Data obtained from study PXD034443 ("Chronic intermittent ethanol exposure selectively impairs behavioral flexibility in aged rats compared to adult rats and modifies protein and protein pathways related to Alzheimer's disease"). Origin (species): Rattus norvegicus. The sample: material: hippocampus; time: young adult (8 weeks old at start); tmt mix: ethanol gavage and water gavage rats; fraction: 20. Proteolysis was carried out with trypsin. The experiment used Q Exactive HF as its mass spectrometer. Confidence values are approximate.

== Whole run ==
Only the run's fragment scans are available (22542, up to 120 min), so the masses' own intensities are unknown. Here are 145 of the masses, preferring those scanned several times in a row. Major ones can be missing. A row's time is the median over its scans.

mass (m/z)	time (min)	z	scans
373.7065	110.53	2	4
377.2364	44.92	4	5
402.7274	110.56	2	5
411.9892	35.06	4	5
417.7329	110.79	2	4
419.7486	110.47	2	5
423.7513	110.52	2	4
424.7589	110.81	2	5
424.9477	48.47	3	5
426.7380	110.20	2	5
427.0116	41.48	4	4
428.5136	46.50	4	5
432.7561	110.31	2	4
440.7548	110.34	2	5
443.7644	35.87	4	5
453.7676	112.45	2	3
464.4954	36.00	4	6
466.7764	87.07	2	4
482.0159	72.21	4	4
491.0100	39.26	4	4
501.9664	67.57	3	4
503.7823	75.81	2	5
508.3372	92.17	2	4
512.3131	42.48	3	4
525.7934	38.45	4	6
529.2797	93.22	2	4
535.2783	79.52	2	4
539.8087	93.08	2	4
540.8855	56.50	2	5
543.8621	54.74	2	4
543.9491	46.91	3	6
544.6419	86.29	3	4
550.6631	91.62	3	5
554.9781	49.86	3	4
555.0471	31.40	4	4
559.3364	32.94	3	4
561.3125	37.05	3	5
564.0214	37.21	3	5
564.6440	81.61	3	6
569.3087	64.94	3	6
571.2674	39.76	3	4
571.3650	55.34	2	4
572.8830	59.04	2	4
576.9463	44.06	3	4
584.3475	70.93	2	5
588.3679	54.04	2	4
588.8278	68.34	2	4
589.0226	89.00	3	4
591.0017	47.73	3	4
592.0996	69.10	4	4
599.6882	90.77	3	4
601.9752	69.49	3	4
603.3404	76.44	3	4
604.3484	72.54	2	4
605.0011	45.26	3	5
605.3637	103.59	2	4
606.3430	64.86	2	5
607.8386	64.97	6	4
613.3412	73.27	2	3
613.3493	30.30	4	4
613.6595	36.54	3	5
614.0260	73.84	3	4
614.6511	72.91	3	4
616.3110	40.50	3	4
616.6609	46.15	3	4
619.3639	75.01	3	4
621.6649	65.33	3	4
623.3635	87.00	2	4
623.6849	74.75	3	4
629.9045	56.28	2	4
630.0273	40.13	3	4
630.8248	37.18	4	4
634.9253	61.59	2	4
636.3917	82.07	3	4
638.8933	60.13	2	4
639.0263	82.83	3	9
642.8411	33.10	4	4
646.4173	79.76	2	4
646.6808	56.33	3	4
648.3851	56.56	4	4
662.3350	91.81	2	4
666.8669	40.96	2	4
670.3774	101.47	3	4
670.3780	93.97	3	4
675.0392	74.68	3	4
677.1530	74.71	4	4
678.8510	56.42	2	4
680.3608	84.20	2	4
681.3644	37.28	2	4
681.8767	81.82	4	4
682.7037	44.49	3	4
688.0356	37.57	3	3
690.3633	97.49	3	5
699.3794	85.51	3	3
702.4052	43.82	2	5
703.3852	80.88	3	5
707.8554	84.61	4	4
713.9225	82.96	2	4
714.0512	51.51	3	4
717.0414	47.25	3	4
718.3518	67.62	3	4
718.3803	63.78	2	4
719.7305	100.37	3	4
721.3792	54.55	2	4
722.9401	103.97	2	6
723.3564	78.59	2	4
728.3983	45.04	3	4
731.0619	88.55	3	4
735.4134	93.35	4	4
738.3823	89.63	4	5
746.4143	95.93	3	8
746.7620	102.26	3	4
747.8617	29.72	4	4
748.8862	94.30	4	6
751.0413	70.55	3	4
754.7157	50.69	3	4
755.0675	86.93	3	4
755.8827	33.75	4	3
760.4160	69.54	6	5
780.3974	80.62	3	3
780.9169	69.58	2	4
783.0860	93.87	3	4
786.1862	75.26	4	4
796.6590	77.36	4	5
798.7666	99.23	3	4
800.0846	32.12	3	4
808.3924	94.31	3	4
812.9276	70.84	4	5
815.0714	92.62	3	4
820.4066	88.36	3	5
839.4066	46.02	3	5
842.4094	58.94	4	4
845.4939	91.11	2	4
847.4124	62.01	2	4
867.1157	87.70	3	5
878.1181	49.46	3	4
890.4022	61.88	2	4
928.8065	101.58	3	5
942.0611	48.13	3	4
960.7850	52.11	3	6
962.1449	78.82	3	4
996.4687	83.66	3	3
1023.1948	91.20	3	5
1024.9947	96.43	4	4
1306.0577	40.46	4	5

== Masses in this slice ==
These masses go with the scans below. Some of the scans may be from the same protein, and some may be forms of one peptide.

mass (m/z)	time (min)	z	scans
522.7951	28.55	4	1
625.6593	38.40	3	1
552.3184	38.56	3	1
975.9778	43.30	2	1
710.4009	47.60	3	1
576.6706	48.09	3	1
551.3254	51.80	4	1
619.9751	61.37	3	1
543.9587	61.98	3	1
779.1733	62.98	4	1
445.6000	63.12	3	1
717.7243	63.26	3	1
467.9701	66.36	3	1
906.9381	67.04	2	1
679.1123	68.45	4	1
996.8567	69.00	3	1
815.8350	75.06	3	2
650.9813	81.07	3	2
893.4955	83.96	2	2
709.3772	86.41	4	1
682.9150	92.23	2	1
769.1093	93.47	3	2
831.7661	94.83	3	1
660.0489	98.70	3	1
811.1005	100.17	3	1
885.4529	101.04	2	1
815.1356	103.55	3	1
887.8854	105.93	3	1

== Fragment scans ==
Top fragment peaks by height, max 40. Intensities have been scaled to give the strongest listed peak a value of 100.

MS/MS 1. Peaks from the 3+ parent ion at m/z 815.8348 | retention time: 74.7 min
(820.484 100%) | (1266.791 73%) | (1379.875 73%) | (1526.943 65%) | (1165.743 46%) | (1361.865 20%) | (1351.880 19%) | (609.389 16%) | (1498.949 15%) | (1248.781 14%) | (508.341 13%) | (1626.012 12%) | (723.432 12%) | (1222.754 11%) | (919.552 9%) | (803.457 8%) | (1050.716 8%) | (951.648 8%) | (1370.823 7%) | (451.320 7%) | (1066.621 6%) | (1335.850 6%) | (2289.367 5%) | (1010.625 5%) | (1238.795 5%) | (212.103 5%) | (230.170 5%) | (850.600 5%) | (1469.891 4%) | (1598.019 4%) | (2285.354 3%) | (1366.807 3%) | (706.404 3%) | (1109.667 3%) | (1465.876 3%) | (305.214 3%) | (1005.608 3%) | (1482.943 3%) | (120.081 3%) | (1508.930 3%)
Assignment: (+304.21)-K(+304.21)LTVDTIFVPNTGK(+304.21)
P(correct): 99%
Identified fragments: {"y5": 820.484, "b6": 1266.791, "b7": 1379.875, "b8": 1526.943, "b5": 1165.743, "b7-H2O": 1361.865, "a7": 1351.880, "y3": 609.389, "a8": 1498.949, "b6-H2O": 1248.781, "y2": 508.341, "b9": 1626.012, "y4": 723.432, "y6": 919.552, "y5-NH3": 803.457, "b4": 1050.716, "b3": 951.648, "y1": 451.320, "y7": 1066.621, "a6": 1238.795, "internal-PN": 212.103, "b2": 850.600, "a9": 1598.019, "y4-NH3": 706.404, "tag ion": 305.214, "imm(F)": 120.081, "b8-H2O": 1508.930}

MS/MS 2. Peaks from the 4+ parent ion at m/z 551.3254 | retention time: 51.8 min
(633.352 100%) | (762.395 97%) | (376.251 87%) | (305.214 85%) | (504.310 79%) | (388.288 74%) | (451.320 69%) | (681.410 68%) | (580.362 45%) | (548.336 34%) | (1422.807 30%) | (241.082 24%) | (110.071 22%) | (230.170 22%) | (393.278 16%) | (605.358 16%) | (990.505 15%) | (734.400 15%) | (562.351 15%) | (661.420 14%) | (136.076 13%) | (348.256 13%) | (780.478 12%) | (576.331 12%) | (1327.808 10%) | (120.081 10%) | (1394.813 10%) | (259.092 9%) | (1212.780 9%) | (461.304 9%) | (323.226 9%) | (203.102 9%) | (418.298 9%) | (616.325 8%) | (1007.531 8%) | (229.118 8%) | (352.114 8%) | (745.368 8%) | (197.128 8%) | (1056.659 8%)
Assignment: (+304.21)-AQEELDK(+304.21)VTEK(+304.21)
P(correct): 99%
Identified fragments: {"b3": 633.352, "b4": 762.395, "b1": 376.251, "tag ion": 305.214, "b2": 504.310, "y1": 451.320, "y3": 681.410, "y2": 580.362, "internal-DK(+304.21)": 548.336, "b7": 1422.807, "internal-EE-H2O": 241.082, "a3": 605.358, "b6": 990.505, "a4": 734.400, "y2-H2O": 562.351, "internal-LDK(+304.21)": 661.420, "a1": 348.256, "y4": 780.478, "y6": 1327.808, "a7": 1394.813, "internal-EE": 259.092, "y5": 1212.780, "b3-NH3": 616.325, "internal-LD": 229.118, "b4-NH3": 745.368}

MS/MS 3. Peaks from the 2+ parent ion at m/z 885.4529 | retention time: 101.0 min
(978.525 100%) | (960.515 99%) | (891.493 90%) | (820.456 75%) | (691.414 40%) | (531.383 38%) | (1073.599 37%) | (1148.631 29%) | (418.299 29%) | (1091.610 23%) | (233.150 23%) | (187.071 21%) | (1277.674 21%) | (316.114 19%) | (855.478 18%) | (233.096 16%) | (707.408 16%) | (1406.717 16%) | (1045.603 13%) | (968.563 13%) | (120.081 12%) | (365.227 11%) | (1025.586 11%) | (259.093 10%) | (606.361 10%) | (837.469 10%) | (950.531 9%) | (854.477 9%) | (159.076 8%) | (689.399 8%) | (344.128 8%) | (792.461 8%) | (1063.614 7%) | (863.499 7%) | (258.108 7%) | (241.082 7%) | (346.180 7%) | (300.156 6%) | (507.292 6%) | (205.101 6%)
Assignment: (+304.21)-LLC(+57.02)EASLGEEMTL
P(correct): 99%
Identified fragments: {"b6": 978.525, "b6-H2O": 960.515, "b5": 891.493, "b4": 820.456, "b3": 691.414, "b2": 531.383, "b7-H2O": 1073.599, "b8": 1148.631, "b1": 418.299, "b7": 1091.610, "y2": 233.150, "internal-GE": 187.071, "b9": 1277.674, "internal-GEE": 316.114, "internal-MT": 233.096, "b10": 1406.717, "internal-EE": 259.093, "a6": 950.531, "internal-AS": 159.076, "a4": 792.461, "a7": 1063.614, "a5": 863.499, "internal-EE-H2O": 241.082, "y3-H2O": 346.180, "internal-LGE": 300.156, "internal-MT-CO": 205.101}

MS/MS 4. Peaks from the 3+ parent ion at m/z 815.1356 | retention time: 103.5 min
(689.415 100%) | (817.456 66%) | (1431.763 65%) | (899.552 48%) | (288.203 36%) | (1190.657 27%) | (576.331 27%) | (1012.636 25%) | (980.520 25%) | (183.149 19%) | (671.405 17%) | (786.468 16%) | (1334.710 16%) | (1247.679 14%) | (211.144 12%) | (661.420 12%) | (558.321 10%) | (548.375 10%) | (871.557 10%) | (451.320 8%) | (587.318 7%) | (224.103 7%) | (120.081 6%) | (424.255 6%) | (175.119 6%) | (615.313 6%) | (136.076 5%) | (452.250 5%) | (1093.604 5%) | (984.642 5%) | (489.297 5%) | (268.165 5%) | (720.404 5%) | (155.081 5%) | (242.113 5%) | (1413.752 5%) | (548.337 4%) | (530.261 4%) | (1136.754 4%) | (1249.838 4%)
Assignment: (+304.21)-PSSLPILPSGPIYPGLFDIR
P(correct): 99%
Identified fragments: {"b4": 689.415, "y7": 817.456, "y13": 1431.763, "b6": 899.552, "y2": 288.203, "y10": 1190.657, "b3": 576.331, "b7": 1012.636, "y8": 980.520, "internal-LP-CO": 183.149, "b4-H2O": 671.405, "b5": 786.468, "y12": 1334.710, "y11": 1247.679, "internal-LP": 211.144, "a4": 661.420, "b3-H2O": 558.321, "a6": 871.557, "y10-NH3^2": 587.318, "internal-PSG-H2O": 224.103, "imm(F)": 120.081, "y1": 175.119, "internal-PSGPIY": 615.313, "imm(Y)": 136.076, "internal-PSGPI": 452.250, "y9": 1093.604, "a7": 984.642, "b2": 489.297, "internal-GPI": 268.165, "y6": 720.404, "internal-GP": 155.081, "internal-PSG": 242.113, "y13-H2O": 1413.752, "a3": 548.337, "internal-PGLFD": 530.261}

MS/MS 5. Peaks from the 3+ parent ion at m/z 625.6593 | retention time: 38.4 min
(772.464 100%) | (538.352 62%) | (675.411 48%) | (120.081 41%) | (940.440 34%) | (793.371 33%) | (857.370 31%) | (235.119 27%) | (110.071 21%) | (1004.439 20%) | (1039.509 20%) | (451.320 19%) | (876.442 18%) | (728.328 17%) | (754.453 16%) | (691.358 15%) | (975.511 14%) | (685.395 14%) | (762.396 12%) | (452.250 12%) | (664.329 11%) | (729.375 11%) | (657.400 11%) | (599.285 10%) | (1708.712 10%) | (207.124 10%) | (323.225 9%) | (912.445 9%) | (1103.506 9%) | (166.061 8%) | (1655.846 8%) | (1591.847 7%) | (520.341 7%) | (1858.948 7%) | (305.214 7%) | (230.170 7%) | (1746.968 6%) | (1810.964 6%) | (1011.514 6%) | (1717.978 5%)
Assignment: (+304.21)-M(+15.99)M(+15.99)EEFVPHSK(+304.21)
P(correct): 99%
Identified fragments: {"y4": 772.464, "y2": 538.352, "y3": 675.411, "imm(F)": 120.081, "b5-CH4SO": 940.440, "b4-CH4SO": 793.371, "b4": 857.370, "internal-PH": 235.119, "imm(H)": 110.071, "b5": 1004.439, "b6-CH4SO": 1039.509, "y1": 451.320, "b3": 728.328, "y4-H2O": 754.453, "b1": 452.250, "b3-CH4SO": 664.329, "y3-H2O": 657.400, "b2": 599.285, "internal-PH-CO": 207.124, "b6": 1103.506, "y2-H2O": 520.341, "tag ion": 305.214}

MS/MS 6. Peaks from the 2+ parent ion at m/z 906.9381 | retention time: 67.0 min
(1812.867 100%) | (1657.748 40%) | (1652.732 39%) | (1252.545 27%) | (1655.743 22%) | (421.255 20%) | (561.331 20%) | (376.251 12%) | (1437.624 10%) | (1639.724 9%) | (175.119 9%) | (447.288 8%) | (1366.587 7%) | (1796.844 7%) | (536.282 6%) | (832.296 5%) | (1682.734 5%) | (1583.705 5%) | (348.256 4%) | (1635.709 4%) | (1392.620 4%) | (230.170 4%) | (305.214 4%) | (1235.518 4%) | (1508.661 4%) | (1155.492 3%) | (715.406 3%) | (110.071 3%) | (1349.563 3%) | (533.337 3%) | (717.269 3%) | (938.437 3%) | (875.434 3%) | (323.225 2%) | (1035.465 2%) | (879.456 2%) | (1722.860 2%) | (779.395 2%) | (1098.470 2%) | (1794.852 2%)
Assignment: (+304.21)-AANPGC(+57.02)C(+57.02)LEDFVR
P(correct): 99%
Identified fragments: {"prec": 1812.867, "y10": 1252.545, "y3": 421.255, "b3": 561.331, "b1": 376.251, "y12": 1437.624, "y1": 175.119, "b2": 447.288, "y11": 1366.587, "y4": 536.282, "a1": 348.256, "b10": 1392.620, "tag ion": 305.214, "y10-NH3": 1235.518, "y9": 1155.492, "b5": 715.406, "y11-NH3": 1349.563, "a3": 533.337, "internal-PGC(+57.02)C(+57.02)LE": 717.269, "y7": 938.437, "b6": 875.434, "b7": 1035.465, "y8": 1098.470}

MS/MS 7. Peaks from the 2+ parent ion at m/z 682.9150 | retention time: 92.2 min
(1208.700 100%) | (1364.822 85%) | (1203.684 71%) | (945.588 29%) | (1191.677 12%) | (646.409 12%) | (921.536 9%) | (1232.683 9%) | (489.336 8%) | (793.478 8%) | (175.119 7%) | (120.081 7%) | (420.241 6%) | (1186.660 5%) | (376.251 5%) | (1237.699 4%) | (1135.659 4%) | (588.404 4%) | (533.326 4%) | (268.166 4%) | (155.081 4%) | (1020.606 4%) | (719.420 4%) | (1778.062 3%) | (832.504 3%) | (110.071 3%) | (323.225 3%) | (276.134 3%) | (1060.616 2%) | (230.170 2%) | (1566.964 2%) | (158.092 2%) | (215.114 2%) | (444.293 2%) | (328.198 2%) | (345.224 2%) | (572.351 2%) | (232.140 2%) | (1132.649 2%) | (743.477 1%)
Assignment: (+304.21)-DLLFQVLGR
P(correct): 99%
Identified fragments: {"prec": 1364.822, "y8": 945.588, "b3": 646.409, "b5": 921.536, "b4": 793.478, "y1": 175.119, "imm(F)": 120.081, "b1": 420.241, "b2": 533.326, "b6": 1020.606, "y6": 719.420, "y7": 832.504, "y1-NH3": 158.092, "y2-NH3": 215.114, "y4": 444.293, "y3-NH3": 328.198, "y3": 345.224, "y5": 572.351, "y2": 232.140}

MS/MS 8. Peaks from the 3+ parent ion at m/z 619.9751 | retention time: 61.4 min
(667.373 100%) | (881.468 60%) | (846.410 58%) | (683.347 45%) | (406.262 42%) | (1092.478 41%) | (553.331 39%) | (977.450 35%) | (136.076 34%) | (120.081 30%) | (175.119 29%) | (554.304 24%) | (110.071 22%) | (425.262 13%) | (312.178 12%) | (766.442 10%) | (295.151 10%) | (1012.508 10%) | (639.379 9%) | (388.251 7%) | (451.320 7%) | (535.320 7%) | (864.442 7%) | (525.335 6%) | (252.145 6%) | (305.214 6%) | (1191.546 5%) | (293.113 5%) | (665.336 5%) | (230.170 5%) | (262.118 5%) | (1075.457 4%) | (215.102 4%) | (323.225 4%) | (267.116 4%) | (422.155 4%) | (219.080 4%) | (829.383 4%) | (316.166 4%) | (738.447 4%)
Assignment: (+304.21)-TFNVDMYEEIHR
P(correct): 99%
Identified fragments: {"b3": 667.373, "b5": 881.468, "y6": 846.410, "y5": 683.347, "b1": 406.262, "y8": 1092.478, "b2": 553.331, "y7": 977.450, "imm(Y)": 136.076, "imm(F)": 120.081, "y1": 175.119, "y4": 554.304, "imm(H)": 110.071, "y3": 425.262, "y2": 312.178, "b4": 766.442, "y2-NH3": 295.151, "b6": 1012.508, "a3": 639.379, "b2-H2O": 535.320, "b5-NH3": 864.442, "a2": 525.335, "tag ion": 305.214, "y9": 1191.546, "internal-YE": 293.113, "y5-H2O": 665.336, "internal-FN": 262.118, "y8-NH3": 1075.457, "internal-VD": 215.102, "internal-YEE": 422.155, "y6-NH3": 829.383, "a4": 738.447}

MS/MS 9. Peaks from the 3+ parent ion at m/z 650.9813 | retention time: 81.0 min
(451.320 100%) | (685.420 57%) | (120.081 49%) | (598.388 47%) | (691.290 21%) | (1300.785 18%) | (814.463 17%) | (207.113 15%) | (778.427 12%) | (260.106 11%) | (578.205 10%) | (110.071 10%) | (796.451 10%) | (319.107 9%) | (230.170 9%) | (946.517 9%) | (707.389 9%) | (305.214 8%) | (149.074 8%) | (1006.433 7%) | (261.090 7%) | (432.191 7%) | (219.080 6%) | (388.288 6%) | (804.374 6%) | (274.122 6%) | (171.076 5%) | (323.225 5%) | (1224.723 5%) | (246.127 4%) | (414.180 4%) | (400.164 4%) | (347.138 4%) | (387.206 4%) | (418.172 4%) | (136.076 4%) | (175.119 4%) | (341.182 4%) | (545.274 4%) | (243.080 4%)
Assignment: MQSAC(+57.02)LLSDMESFK(+304.21)
P(correct): 99%
Identified fragments: {"y1": 451.320, "y3": 685.420, "imm(F)": 120.081, "y2": 598.388, "b6": 691.290, "y4": 814.463, "b2": 260.106, "b5": 578.205, "y4-H2O": 796.451, "internal-SAC(+57.02)": 319.107, "tag ion": 305.214, "b9": 1006.433, "internal-ME": 261.090, "internal-SAC(+57.02)L": 432.191, "b7": 804.374, "internal-C(+57.02)L": 274.122, "internal-C(+57.02)L-CO": 246.127, "b4-H2O": 400.164, "b3": 347.138, "internal-C(+57.02)LL": 387.206, "b4": 418.172, "b2-NH3": 243.080}

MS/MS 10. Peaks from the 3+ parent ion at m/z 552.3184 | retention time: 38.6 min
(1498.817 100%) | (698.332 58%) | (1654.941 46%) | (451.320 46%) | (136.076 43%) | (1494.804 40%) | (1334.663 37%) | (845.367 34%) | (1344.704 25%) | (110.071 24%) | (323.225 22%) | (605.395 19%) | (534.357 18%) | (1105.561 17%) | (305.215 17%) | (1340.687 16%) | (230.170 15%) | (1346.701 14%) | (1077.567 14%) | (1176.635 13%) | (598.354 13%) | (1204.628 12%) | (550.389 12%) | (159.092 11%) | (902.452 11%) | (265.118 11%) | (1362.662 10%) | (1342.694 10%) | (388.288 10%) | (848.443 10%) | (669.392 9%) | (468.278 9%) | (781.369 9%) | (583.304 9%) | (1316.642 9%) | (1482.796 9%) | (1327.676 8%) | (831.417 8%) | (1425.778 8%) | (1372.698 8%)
Assignment: (+304.21)-EREEAWVK(+304.21)
P(correct): 90%
Identified fragments: {"prec": 1654.941, "y1": 451.320, "b6": 1105.561, "tag ion": 305.215, "a6": 1077.567, "a7": 1176.635, "b7": 1204.628, "y2": 550.389, "imm(W)": 159.092, "b5-NH3": 902.452, "b4": 848.443, "b4-NH3": 831.417}

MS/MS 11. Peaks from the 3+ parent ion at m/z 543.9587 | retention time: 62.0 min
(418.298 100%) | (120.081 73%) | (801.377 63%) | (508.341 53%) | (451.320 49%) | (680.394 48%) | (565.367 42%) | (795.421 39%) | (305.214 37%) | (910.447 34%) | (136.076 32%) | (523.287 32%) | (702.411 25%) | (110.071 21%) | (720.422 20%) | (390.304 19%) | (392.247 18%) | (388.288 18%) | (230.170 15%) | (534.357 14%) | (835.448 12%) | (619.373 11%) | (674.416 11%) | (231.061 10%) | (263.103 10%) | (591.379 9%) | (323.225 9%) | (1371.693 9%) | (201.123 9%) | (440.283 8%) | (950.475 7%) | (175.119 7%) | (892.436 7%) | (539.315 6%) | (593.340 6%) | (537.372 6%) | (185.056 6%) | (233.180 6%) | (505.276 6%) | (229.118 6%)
Assignment: (+304.21)-LFDDDET(-18.01)GK(+304.21)
P(correct): 80%
Other possibilities: (+304.21)-LFDDDE(-18.01)TGK(+304.21) (10%)
Identified fragments, taking the likeliest candidate: {"b1": 418.298, "imm(F)": 120.081, "y2": 508.341, "y1": 451.320, "b3": 680.394, "b2": 565.367, "b4": 795.421, "tag ion": 305.214, "b5": 910.447, "y4-H2O": 702.411, "y4": 720.422, "a1": 390.304, "y5": 835.448, "internal-DD": 231.061, "internal-FD": 263.103, "y3": 591.379, "y6": 950.475, "b5-H2O": 892.436, "a2": 537.372}

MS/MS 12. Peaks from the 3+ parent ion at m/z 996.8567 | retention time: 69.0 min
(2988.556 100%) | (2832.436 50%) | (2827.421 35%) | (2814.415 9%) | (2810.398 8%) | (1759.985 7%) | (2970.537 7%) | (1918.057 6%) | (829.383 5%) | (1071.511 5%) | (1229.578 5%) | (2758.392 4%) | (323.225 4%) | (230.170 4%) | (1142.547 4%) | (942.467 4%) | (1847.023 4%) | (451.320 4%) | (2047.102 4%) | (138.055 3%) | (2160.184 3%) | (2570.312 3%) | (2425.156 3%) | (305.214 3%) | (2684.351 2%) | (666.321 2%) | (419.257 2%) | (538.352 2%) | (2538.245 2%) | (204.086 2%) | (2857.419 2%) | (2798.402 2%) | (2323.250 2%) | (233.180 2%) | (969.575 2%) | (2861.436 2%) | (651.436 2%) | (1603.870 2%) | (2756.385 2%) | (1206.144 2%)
Assignment: (+304.21)-NC(+57.02)SYLEASPSLEQLREENLK(+304.21)
P(correct): 90%
Identified fragments: {"prec": 2988.556, "y12": 1759.985, "y14": 1918.057, "b4": 829.383, "b6": 1071.511, "b8": 1229.578, "b7": 1142.547, "b5": 942.467, "y13": 1847.023, "y1": 451.320, "y15": 2047.102, "y16": 2160.184, "y19": 2570.312, "b18": 2425.156, "tag ion": 305.214, "b3": 666.321, "b1": 419.257, "b19": 2538.245, "y17": 2323.250}

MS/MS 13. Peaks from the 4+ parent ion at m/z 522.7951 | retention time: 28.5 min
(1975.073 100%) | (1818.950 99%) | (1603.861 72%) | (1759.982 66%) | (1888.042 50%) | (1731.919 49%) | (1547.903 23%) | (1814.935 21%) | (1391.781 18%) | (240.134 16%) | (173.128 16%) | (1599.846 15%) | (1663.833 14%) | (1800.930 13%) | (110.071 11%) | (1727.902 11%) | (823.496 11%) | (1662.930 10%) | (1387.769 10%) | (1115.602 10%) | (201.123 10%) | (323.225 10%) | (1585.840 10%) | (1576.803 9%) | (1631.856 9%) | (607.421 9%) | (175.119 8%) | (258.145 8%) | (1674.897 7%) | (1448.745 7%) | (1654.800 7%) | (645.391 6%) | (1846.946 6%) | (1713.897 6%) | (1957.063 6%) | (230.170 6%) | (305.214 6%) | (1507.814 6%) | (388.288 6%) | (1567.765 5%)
Assignment: ISGAPDK(+304.21)YESEK(+304.21)R
P(correct): 99%
Identified fragments: {"y12": 1975.073, "y9": 1759.982, "y11": 1888.042, "y7": 1547.903, "b3-H2O": 240.134, "a2": 173.128, "y4": 823.496, "y8": 1662.930, "y6": 1115.602, "b2": 201.123, "y2": 607.421, "y1": 175.119, "b3": 258.145, "internal-PDK(+304.21)": 645.391, "y12-H2O": 1957.063, "tag ion": 305.214}

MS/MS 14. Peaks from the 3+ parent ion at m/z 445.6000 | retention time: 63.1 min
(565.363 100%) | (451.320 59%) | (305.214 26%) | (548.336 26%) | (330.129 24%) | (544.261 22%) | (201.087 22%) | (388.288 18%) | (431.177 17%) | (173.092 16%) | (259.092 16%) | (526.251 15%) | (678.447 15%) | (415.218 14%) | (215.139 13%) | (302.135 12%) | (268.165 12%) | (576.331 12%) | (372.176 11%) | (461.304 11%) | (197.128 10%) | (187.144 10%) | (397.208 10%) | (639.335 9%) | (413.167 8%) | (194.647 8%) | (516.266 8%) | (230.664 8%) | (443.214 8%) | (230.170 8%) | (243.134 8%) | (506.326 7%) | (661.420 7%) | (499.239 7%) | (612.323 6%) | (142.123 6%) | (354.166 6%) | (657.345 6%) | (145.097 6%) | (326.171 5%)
Assignment: LTAEELLNK(+304.21)
P(correct): 99%
Identified fragments: {"y2": 565.363, "y1": 451.320, "tag ion": 305.214, "y2-NH3": 548.336, "internal-AEE": 330.129, "b5": 544.261, "internal-AE": 201.087, "internal-TAEE": 431.177, "internal-TA": 173.092, "internal-EE": 259.092, "b5-H2O": 526.251, "y3": 678.447, "b4": 415.218, "b2": 215.139, "internal-TAE": 302.135, "b3-H2O": 268.165, "internal-EEL": 372.176, "b2-H2O": 197.128, "a2": 187.144, "b4-H2O": 397.208, "b6-H2O": 639.335, "a5": 516.266, "internal-AEEL": 443.214, "internal-EL": 243.134, "y3-NH3": 661.420, "internal-EEL-H2O": 354.166, "b6": 657.345, "internal-TA-CO": 145.097}

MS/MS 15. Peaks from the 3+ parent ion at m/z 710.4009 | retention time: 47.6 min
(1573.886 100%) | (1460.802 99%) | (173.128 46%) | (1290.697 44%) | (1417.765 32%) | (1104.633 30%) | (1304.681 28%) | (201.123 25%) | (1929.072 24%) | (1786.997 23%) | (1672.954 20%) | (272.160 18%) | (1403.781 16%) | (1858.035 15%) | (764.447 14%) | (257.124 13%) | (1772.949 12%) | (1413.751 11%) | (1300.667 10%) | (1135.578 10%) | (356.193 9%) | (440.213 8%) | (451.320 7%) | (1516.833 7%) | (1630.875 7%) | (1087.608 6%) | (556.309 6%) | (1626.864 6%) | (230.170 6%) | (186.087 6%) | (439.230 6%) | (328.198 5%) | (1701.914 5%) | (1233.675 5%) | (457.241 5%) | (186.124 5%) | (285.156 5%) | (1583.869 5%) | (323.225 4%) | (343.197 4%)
Assignment: TVAANVIGIGEPSRPSEK(+304.21)
P(correct): 99%
Identified fragments: {"y12": 1573.886, "y11": 1460.802, "a2": 173.128, "y9": 1290.697, "y7": 1104.633, "b2": 201.123, "y16": 1929.072, "y14": 1786.997, "y13": 1672.954, "b3": 272.160, "y10": 1403.781, "y15": 1858.035, "y4": 764.447, "internal-AAN": 257.124, "internal-VAAN": 356.193, "b5-NH3": 440.213, "y1": 451.320, "y7-NH3": 1087.608, "b6": 556.309, "internal-AN": 186.087, "b5-H2O": 439.230, "y8": 1233.675, "b5": 457.241, "internal-ANV": 285.156, "b4": 343.197}

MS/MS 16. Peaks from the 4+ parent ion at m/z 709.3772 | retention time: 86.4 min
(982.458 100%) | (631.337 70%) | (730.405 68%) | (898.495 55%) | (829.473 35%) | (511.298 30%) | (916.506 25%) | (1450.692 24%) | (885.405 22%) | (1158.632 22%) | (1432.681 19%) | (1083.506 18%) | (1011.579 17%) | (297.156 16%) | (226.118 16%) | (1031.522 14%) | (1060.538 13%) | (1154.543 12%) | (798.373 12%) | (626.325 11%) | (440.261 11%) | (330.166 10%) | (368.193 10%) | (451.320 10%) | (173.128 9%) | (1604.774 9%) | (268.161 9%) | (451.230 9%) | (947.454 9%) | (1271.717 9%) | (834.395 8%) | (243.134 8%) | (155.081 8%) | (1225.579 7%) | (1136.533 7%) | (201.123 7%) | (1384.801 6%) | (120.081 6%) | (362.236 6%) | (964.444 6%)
Assignment: (+304.21)-GPGDVVSIEILPGAAATPSGDDAPAPR
P(correct): 99%
Identified fragments: {"y10": 982.458, "b4": 631.337, "b5": 730.405, "b7-H2O": 898.495, "b6": 829.473, "y5": 511.298, "b7": 916.506, "y16": 1450.692, "y9": 885.405, "b9": 1158.632, "y16-H2O": 1432.681, "y11": 1083.506, "b8-H2O": 1011.579, "internal-PGAA": 297.156, "internal-PGA": 226.118, "y12": 1154.543, "y8": 798.373, "y6": 626.325, "y4": 440.261, "internal-SIE": 330.166, "internal-PGAAA": 368.193, "internal-SI-CO": 173.128, "b10": 1271.717, "internal-IE": 243.134, "internal-PG": 155.081, "y13": 1225.579, "y12-H2O": 1136.533, "internal-SI": 201.123, "b11": 1384.801, "b1": 362.236, "y10-H2O": 964.444}

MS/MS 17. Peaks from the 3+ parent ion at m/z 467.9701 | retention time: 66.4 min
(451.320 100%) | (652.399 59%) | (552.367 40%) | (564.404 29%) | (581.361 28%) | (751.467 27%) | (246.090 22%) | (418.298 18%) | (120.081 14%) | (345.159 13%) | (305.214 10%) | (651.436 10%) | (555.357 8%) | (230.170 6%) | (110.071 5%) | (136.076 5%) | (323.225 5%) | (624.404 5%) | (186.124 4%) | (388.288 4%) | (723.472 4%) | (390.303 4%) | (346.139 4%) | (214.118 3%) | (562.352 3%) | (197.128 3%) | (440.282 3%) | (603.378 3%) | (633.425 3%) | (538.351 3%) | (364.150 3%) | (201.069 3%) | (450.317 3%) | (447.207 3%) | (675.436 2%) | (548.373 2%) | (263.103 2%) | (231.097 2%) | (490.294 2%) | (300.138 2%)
Assignment: (+304.21)-LYAVVTK(+304.21)
P(correct): 99%
Identified fragments: {"y1": 451.320, "b3": 652.399, "y2": 552.367, "b2": 581.361, "b4": 751.467, "b1": 418.298, "tag ion": 305.214, "y3": 651.436, "imm(Y)": 136.076, "a3": 624.404, "a4": 723.472, "a1": 390.303, "y3-H2O": 633.425}

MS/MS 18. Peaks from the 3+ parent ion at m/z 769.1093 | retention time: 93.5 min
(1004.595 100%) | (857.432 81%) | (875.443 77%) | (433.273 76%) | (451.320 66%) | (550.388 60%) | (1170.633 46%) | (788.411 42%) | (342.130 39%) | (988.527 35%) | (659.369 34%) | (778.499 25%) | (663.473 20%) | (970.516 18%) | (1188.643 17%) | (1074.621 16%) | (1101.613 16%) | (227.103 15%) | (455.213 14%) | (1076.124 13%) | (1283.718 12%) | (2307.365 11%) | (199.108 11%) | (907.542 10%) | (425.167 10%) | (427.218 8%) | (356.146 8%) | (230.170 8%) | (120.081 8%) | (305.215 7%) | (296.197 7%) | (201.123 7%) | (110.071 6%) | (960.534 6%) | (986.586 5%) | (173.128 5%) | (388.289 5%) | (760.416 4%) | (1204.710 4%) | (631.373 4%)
Assignment: (+304.21)-QPEESLLSLPEDIVK(+304.21)
P(correct): 99%
Identified fragments: {"y6": 1004.595, "b5-H2O": 857.432, "b5": 875.443, "b1": 433.273, "y1": 451.320, "y2": 550.388, "b8-H2O": 1170.633, "b4": 788.411, "internal-PED": 342.130, "b6": 988.527, "b3": 659.369, "y4": 778.499, "y3": 663.473, "b6-H2O": 970.516, "b8": 1188.643, "b7": 1101.613, "internal-PE": 227.103, "internal-LPED": 455.213, "b9-H2O": 1283.718, "internal-PE-CO": 199.108, "y5": 907.542, "internal-SLPE": 427.218, "internal-PEE": 356.146, "tag ion": 305.215, "internal-SL": 201.123, "a6": 960.534, "y6-H2O": 986.586, "internal-SL-CO": 173.128, "a4": 760.416, "y8": 1204.710, "a3": 631.373}

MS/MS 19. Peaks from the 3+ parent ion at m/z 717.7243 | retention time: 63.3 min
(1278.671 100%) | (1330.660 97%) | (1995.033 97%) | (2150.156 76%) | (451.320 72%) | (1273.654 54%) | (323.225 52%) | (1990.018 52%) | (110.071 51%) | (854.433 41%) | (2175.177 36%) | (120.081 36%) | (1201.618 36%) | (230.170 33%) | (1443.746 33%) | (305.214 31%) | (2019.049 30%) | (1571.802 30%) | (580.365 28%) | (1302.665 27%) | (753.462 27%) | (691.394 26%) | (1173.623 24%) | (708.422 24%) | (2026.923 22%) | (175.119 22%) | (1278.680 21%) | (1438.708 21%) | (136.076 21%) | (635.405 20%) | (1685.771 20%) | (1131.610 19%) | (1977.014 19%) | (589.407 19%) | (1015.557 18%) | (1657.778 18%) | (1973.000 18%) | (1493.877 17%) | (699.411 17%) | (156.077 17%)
Assignment: (+304.21)-DRYDSFIELQEK(+304.21)
P(correct): 99%
Identified fragments: {"b8": 1330.660, "y1": 451.320, "b4": 854.433, "imm(F)": 120.081, "b7": 1201.618, "b9": 1443.746, "tag ion": 305.214, "b10": 1571.802, "y2": 580.365, "a8": 1302.665, "y3-NH3": 691.394, "a7": 1173.623, "y3": 708.422, "imm(Y)": 136.076}

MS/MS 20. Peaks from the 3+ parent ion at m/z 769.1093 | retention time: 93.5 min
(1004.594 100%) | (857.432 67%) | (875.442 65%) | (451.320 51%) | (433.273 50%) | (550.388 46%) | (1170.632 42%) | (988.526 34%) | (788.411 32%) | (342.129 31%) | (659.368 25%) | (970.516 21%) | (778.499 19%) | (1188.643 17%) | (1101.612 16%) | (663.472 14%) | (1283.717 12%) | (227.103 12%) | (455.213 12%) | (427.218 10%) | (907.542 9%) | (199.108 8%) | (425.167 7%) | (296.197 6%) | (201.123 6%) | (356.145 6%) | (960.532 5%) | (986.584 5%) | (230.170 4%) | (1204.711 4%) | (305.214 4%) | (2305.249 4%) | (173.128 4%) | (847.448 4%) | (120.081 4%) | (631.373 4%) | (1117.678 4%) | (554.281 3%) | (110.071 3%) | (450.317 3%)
Same precursor as scan 18 and at about the same time. The peaks in common include that scan's b8, y1, y2, y3, y4, y5, y6 and y8.
Assignment: (+304.21)-QPEESLLSLPEDIVK(+304.21)
P(correct): 99%
Identified fragments: {"y6": 1004.594, "b5-H2O": 857.432, "b5": 875.442, "y1": 451.320, "b1": 433.273, "y2": 550.388, "b8-H2O": 1170.632, "b6": 988.526, "b4": 788.411, "internal-PED": 342.129, "b3": 659.368, "b6-H2O": 970.516, "y4": 778.499, "b8": 1188.643, "b7": 1101.612, "y3": 663.472, "b9-H2O": 1283.717, "internal-PE": 227.103, "internal-LPED": 455.213, "internal-SLPE": 427.218, "y5": 907.542, "internal-PE-CO": 199.108, "internal-SL": 201.123, "internal-PEE": 356.145, "a6": 960.532, "y6-H2O": 986.584, "y8": 1204.711, "tag ion": 305.214, "internal-SL-CO": 173.128, "a5": 847.448, "a3": 631.373, "y7": 1117.678, "internal-PEDIV": 554.281}

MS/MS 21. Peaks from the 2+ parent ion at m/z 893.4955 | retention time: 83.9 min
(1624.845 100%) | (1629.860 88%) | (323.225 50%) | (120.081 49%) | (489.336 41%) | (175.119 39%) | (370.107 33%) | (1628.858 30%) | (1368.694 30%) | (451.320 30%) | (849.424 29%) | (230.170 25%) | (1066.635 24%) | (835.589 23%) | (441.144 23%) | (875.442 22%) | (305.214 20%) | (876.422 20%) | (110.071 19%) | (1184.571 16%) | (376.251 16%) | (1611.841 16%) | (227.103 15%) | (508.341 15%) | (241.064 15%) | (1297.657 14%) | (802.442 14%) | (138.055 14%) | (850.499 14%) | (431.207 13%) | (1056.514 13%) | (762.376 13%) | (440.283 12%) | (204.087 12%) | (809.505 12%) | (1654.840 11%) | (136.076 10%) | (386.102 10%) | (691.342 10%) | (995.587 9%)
Assignment: (+304.21)-LALQSSSC(+57.02)LSLFR
P(correct): 90%
Identified fragments: {"imm(F)": 120.081, "b2": 489.336, "y1": 175.119, "y12": 1368.694, "tag ion": 305.214, "y10": 1184.571, "y11": 1297.657, "y9": 1056.514}

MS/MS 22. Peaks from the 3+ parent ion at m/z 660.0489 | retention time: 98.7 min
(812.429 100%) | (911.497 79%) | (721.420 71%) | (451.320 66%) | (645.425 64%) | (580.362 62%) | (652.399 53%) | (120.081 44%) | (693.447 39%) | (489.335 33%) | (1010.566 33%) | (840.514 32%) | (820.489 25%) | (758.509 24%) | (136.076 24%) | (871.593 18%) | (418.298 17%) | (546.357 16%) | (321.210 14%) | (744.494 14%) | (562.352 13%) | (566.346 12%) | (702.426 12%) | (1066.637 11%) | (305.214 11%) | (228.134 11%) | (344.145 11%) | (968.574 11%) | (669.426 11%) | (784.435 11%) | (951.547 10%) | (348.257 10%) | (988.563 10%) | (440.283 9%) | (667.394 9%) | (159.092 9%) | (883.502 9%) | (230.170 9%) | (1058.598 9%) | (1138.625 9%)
Assignment: (+304.21)-LAYC(+57.02)VVQFLEK(+304.21)
P(correct): 99%
Identified fragments: {"b4": 812.429, "b5": 911.497, "y1": 451.320, "y2": 580.362, "b3": 652.399, "imm(F)": 120.081, "y3": 693.447, "b2": 489.335, "b6": 1010.566, "y4": 840.514, "imm(Y)": 136.076, "b1": 418.298, "y2-H2O": 562.352, "tag ion": 305.214, "internal-VQ": 228.134, "y5": 968.574, "a4": 784.435, "y5-NH3": 951.547, "a5": 883.502, "b7": 1138.625}

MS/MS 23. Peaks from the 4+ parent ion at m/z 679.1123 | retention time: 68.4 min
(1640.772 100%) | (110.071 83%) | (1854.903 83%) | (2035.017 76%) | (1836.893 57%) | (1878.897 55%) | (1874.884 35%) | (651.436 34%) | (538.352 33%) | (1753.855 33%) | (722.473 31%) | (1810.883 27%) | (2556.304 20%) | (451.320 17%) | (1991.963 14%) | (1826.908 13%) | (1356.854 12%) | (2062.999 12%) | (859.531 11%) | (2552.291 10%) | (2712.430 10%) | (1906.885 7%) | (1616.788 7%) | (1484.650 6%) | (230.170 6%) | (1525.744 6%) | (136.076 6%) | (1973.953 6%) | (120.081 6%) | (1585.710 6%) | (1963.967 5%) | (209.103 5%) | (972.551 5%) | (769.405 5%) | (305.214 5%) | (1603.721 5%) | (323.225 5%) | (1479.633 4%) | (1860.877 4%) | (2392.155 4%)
Assignment: (+304.21)-STFEEEGRDVADITHALSK(+304.21)
P(correct): 99%
Identified fragments: {"b12": 1640.772, "imm(H)": 110.071, "b14": 1854.903, "a16": 2035.017, "b14-H2O": 1836.893, "y3": 651.436, "y2": 538.352, "b13": 1753.855, "y4": 722.473, "y1": 451.320, "b15": 1991.963, "a14": 1826.908, "b16": 2062.999, "y5": 859.531, "b11": 1525.744, "b15-H2O": 1973.953, "imm(F)": 120.081, "a15": 1963.967, "internal-HA": 209.103, "b4": 769.405, "tag ion": 305.214}

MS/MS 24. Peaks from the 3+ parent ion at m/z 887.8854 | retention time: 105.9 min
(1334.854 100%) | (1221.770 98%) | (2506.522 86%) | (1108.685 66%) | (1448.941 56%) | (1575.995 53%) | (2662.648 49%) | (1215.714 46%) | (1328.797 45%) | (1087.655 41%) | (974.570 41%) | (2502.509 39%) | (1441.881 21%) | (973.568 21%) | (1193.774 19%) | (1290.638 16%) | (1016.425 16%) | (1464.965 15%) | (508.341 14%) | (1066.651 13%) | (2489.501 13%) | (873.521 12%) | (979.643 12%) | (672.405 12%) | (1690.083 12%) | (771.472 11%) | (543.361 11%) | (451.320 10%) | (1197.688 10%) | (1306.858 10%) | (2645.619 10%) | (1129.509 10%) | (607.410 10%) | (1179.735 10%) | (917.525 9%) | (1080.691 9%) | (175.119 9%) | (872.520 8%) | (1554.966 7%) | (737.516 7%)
Assignment: (+304.21)-K(+304.21)LEEIILQITTVEAIIAR
P(correct): 99%
Identified fragments: {"b6": 1334.854, "b5": 1221.770, "b4": 1108.685, "b8": 1575.995, "y9": 973.568, "a5": 1193.774, "b3": 979.643, "y6": 672.405, "y7": 771.472, "y5": 543.361, "y11-NH3": 1197.688, "a6": 1306.858, "a4": 1080.691, "y1": 175.119, "y8": 872.520, "b1": 737.516}

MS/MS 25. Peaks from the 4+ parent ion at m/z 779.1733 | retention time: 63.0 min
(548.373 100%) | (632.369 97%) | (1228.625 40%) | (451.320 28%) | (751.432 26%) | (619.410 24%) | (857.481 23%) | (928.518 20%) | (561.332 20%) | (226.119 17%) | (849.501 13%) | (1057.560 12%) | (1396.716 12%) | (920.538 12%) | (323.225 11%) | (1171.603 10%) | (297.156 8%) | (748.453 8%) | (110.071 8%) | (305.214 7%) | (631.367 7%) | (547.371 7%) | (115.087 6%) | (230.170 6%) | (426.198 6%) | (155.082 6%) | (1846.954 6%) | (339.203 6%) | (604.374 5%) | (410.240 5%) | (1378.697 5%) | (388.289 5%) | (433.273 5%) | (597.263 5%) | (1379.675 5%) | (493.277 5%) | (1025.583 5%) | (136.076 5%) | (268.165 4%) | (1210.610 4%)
Assignment: (+304.21)-QGAAPQAENGPAPGLAATTSVATEAPK(+304.21)
P(correct): 99%
Identified fragments: {"y2": 548.373, "b4": 632.369, "b10": 1228.625, "y1": 451.320, "y3": 619.410, "b6": 857.481, "b7": 928.518, "b3": 561.332, "internal-PQ": 226.119, "y5": 849.501, "b8": 1057.560, "b12": 1396.716, "y6": 920.538, "b9": 1171.603, "internal-APQ": 297.156, "y4": 748.453, "tag ion": 305.214, "internal-PQAE": 426.198, "internal-GP": 155.082, "internal-APGL": 339.203, "a4": 604.374, "internal-PGLAA": 410.240, "b12-H2O": 1378.697, "b1": 433.273, "internal-PQAENG": 597.263, "internal-PGL": 268.165, "b10-H2O": 1210.610}

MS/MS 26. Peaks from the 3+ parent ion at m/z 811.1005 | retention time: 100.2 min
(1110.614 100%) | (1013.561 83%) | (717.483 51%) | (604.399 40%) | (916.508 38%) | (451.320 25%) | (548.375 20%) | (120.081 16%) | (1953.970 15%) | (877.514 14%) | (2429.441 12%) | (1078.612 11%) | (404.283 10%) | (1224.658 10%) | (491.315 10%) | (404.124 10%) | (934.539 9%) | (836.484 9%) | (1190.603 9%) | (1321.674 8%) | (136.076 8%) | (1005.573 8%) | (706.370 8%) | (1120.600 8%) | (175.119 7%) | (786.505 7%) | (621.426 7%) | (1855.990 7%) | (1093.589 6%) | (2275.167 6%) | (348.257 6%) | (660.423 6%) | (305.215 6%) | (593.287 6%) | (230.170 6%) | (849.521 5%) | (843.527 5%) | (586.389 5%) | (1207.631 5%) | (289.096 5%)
Assignment: (+304.21)-VSLLC(+57.02)GADSNPPPLLTWMR
P(correct): 99%
Identified fragments: {"y9": 1110.614, "y8": 1013.561, "b4": 717.483, "b3": 604.399, "y7": 916.508, "b5": 877.514, "b1": 404.283, "y10": 1224.658, "b2": 491.315, "internal-C(+57.02)GAD": 404.124, "b6": 934.539, "b10": 1321.674, "b7": 1005.573, "y5": 706.370, "b8": 1120.600, "y1": 175.119, "y9-NH3": 1093.589, "tag ion": 305.215, "y4": 593.287, "a5": 849.521, "b3-H2O": 586.389, "b9": 1207.631, "internal-C(+57.02)GA": 289.096}

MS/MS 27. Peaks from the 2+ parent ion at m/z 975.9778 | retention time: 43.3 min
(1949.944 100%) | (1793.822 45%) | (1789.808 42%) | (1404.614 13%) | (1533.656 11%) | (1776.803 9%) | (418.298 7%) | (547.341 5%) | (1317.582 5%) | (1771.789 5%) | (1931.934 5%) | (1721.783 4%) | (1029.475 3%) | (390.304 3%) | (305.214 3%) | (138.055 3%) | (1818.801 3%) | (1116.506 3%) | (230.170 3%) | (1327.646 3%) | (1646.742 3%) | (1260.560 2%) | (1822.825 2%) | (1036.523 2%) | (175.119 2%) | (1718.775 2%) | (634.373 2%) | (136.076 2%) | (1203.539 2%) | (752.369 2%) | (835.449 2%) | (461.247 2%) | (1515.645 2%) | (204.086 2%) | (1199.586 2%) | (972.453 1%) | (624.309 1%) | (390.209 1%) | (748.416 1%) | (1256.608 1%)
Assignment: (+304.21)-LESGGSSGGYGAYAAGSR
P(correct): 99%
Identified fragments: {"y16": 1404.614, "y17": 1533.656, "b1": 418.298, "b2": 547.341, "y15": 1317.582, "y11": 1029.475, "a1": 390.304, "tag ion": 305.214, "y12": 1116.506, "b12": 1327.646, "y14": 1260.560, "b9": 1036.523, "y1": 175.119, "b3": 634.373, "imm(Y)": 136.076, "y13": 1203.539, "y8": 752.369, "b6": 835.449, "y5": 461.247, "y17-H2O": 1515.645, "b10": 1199.586, "y10": 972.453, "y6": 624.309, "y4": 390.209, "b5": 748.416, "b11": 1256.608}

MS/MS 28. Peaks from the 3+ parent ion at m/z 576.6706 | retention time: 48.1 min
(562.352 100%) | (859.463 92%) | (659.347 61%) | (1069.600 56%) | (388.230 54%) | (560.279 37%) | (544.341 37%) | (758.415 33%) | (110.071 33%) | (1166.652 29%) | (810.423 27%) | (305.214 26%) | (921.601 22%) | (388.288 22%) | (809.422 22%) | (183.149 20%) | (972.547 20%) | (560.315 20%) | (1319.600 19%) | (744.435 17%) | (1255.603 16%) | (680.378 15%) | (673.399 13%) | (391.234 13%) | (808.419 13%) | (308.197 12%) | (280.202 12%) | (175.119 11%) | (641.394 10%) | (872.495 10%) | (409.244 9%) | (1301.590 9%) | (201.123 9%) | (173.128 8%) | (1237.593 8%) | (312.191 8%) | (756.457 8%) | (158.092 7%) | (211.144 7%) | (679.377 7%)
Assignment: EK(+304.21)PPITVVGDVGGR
P(correct): 99%
Identified fragments: {"b2": 562.352, "y9": 859.463, "y7": 659.347, "y11": 1069.600, "y4": 388.230, "y6": 560.279, "b2-H2O": 544.341, "y8": 758.415, "y12": 1166.652, "tag ion": 305.214, "internal-PI-CO": 183.149, "y10": 972.547, "internal-PPI": 308.197, "y1": 175.119, "b3-H2O": 641.394, "internal-PPIT": 409.244, "internal-TV": 201.123, "internal-TV-CO": 173.128, "internal-PIT": 312.191, "b4": 756.457, "y1-NH3": 158.092, "internal-PI": 211.144}

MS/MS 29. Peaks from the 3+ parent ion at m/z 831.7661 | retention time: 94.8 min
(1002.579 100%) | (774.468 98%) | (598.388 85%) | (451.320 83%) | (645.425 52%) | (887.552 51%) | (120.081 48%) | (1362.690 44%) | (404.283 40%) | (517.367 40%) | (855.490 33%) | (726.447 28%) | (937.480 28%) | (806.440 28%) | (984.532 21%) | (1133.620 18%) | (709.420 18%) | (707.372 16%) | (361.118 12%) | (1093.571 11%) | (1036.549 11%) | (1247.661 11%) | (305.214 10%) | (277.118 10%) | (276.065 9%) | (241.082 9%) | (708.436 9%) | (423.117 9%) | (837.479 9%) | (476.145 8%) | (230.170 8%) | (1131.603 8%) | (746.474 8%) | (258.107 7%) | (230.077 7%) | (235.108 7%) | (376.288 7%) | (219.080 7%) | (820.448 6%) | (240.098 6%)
Assignment: (+304.21)-VLQELDMNDFEEQFK(+304.21)
P(correct): 99%
Identified fragments: {"b6": 1002.579, "b4": 774.468, "y2": 598.388, "y1": 451.320, "b3": 645.425, "b5": 887.552, "imm(F)": 120.081, "b9": 1362.690, "b1": 404.283, "b2": 517.367, "y4": 855.490, "y3": 726.447, "y5": 984.532, "b7": 1133.620, "y3-NH3": 709.420, "internal-DMN": 361.118, "b8": 1247.661, "tag ion": 305.214, "internal-FE": 277.118, "y3-H2O": 708.436, "y4-H2O": 837.479, "internal-DMND": 476.145, "y6": 1131.603, "a4": 746.474, "internal-QE": 258.107, "internal-ND": 230.077, "a1": 376.288, "internal-QE-H2O": 240.098}

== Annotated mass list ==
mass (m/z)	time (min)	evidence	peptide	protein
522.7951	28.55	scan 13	ISGAPDK(+304.21)YESEK(+304.21)R	Mag
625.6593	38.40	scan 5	(+304.21)-M(+15.99)M(+15.99)EEFVPHSK(+304.21)	Nckap1
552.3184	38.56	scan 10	(+304.21)-EREEAWVK(+304.21)	Ppp2r5c
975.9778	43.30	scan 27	(+304.21)-LESGGSSGGYGAYAAGSR	Shank1
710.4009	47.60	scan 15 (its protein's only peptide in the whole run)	TVAANVIGIGEPSRPSEK(+304.21)	Cntn4 (rests on one peptide)
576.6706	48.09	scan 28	EK(+304.21)PPITVVGDVGGR	Prpsap2 (or a close relative)
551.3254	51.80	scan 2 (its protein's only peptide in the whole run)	(+304.21)-AQEELDK(+304.21)VTEK(+304.21)	Begain (rests on one peptide)
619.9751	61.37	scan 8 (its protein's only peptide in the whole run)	(+304.21)-TFNVDMYEEIHR	Gps1 (rests on one peptide)
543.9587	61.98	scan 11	(+304.21)-LFDDDET(-18.01)GK(+304.21) (site uncertain)	Cetn2
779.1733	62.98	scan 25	(+304.21)-QGAAPQAENGPAPGLAATTSVATEAPK(+304.21)	Sart3
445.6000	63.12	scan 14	LTAEELLNK(+304.21)	Aak1
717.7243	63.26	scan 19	(+304.21)-DRYDSFIELQEK(+304.21)	Farsb
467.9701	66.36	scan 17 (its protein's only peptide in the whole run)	(+304.21)-LYAVVTK(+304.21)	Lyn (rests on one peptide)
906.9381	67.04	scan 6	(+304.21)-AANPGC(+57.02)C(+57.02)LEDFVR	Rab3 GTPase-activating protein catalytic subunit (A6IBW4)
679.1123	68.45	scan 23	(+304.21)-STFEEEGRDVADITHALSK(+304.21)	Rab3 GTPase-activating protein catalytic subunit (A6IBW4)
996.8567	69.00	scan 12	(+304.21)-NC(+57.02)SYLEASPSLEQLREENLK(+304.21)	Rars1
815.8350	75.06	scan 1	(+304.21)-K(+304.21)LTVDTIFVPNTGK(+304.21)	Vdac3
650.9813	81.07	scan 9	MQSAC(+57.02)LLSDMESFK(+304.21)	Rab3 GTPase-activating protein catalytic subunit (A6IBW4)
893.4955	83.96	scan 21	(+304.21)-LALQSSSC(+57.02)LSLFR	Nckap1
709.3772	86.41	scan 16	(+304.21)-GPGDVVSIEILPGAAATPSGDDAPAPR	Fmnl1
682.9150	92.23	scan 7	(+304.21)-DLLFQVLGR	Farsb
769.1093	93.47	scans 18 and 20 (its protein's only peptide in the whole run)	(+304.21)-QPEESLLSLPEDIVK(+304.21)	Adcy8 (rests on one peptide)
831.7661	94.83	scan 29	(+304.21)-VLQELDMNDFEEQFK(+304.21)	Fmnl1
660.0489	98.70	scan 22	(+304.21)-LAYC(+57.02)VVQFLEK(+304.21)	Ppp2r5c
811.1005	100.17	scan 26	(+304.21)-VSLLC(+57.02)GADSNPPPLLTWMR	Mag
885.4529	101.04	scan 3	(+304.21)-LLC(+57.02)EASLGEEMTL	Fmnl1
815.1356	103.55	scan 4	(+304.21)-PSSLPILPSGPIYPGLFDIR	Shank1
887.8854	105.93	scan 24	(+304.21)-K(+304.21)LEEIILQITTVEAIIAR	Rab3 GTPase-activating protein catalytic subunit (A6IBW4)

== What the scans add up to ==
- Scans 3, 16 and 29: 3 peptides of Formin-like 1 (Fmnl1, A0A8I5ZYX6). These scans cover residues 499-525, 670-684 and 1085-1097 of its 1097 residues.
- Scans 4 and 27: 2 peptides of SH3 and multiple ankyrin repeat domains protein 1 (Shank1, Q9WV48). These scans cover residues 1305-1322 and 2023-2042 of its 2167 residues.
- Scans 5 and 21: 2 peptides of Nck-associated protein 1 (Nckap1, P55161). These scans cover residues 192-201 and 285-297 of its 1128 residues.
- Scans 6, 9, 23 and 24: 4 peptides of Rab3 GTPase-activating protein catalytic subunit (rCG_46526, A6IBW4). These scans cover residues 173-191, 499-525 and 653-670 of its 806 residues.
- Scans 7 and 19: 2 peptides of Phenylalanine--tRNA ligase beta subunit (Farsb, Q68FT7). These scans cover residues 9-17 and 134-145 of its 589 residues.
- Scans 10 and 22: 2 peptides of Serine/threonine-protein phosphatase 2A 56 kDa regulatory subunit (Ppp2r5c, A0A8I6A0C3). These scans cover residues 267-277 and 425-432 of its 524 residues.
- Scans 13 and 26: 2 peptides of Myelin-associated glycoprotein (Mag, P07722). These scans cover residues 257-275 and 564-576 of its 626 residues.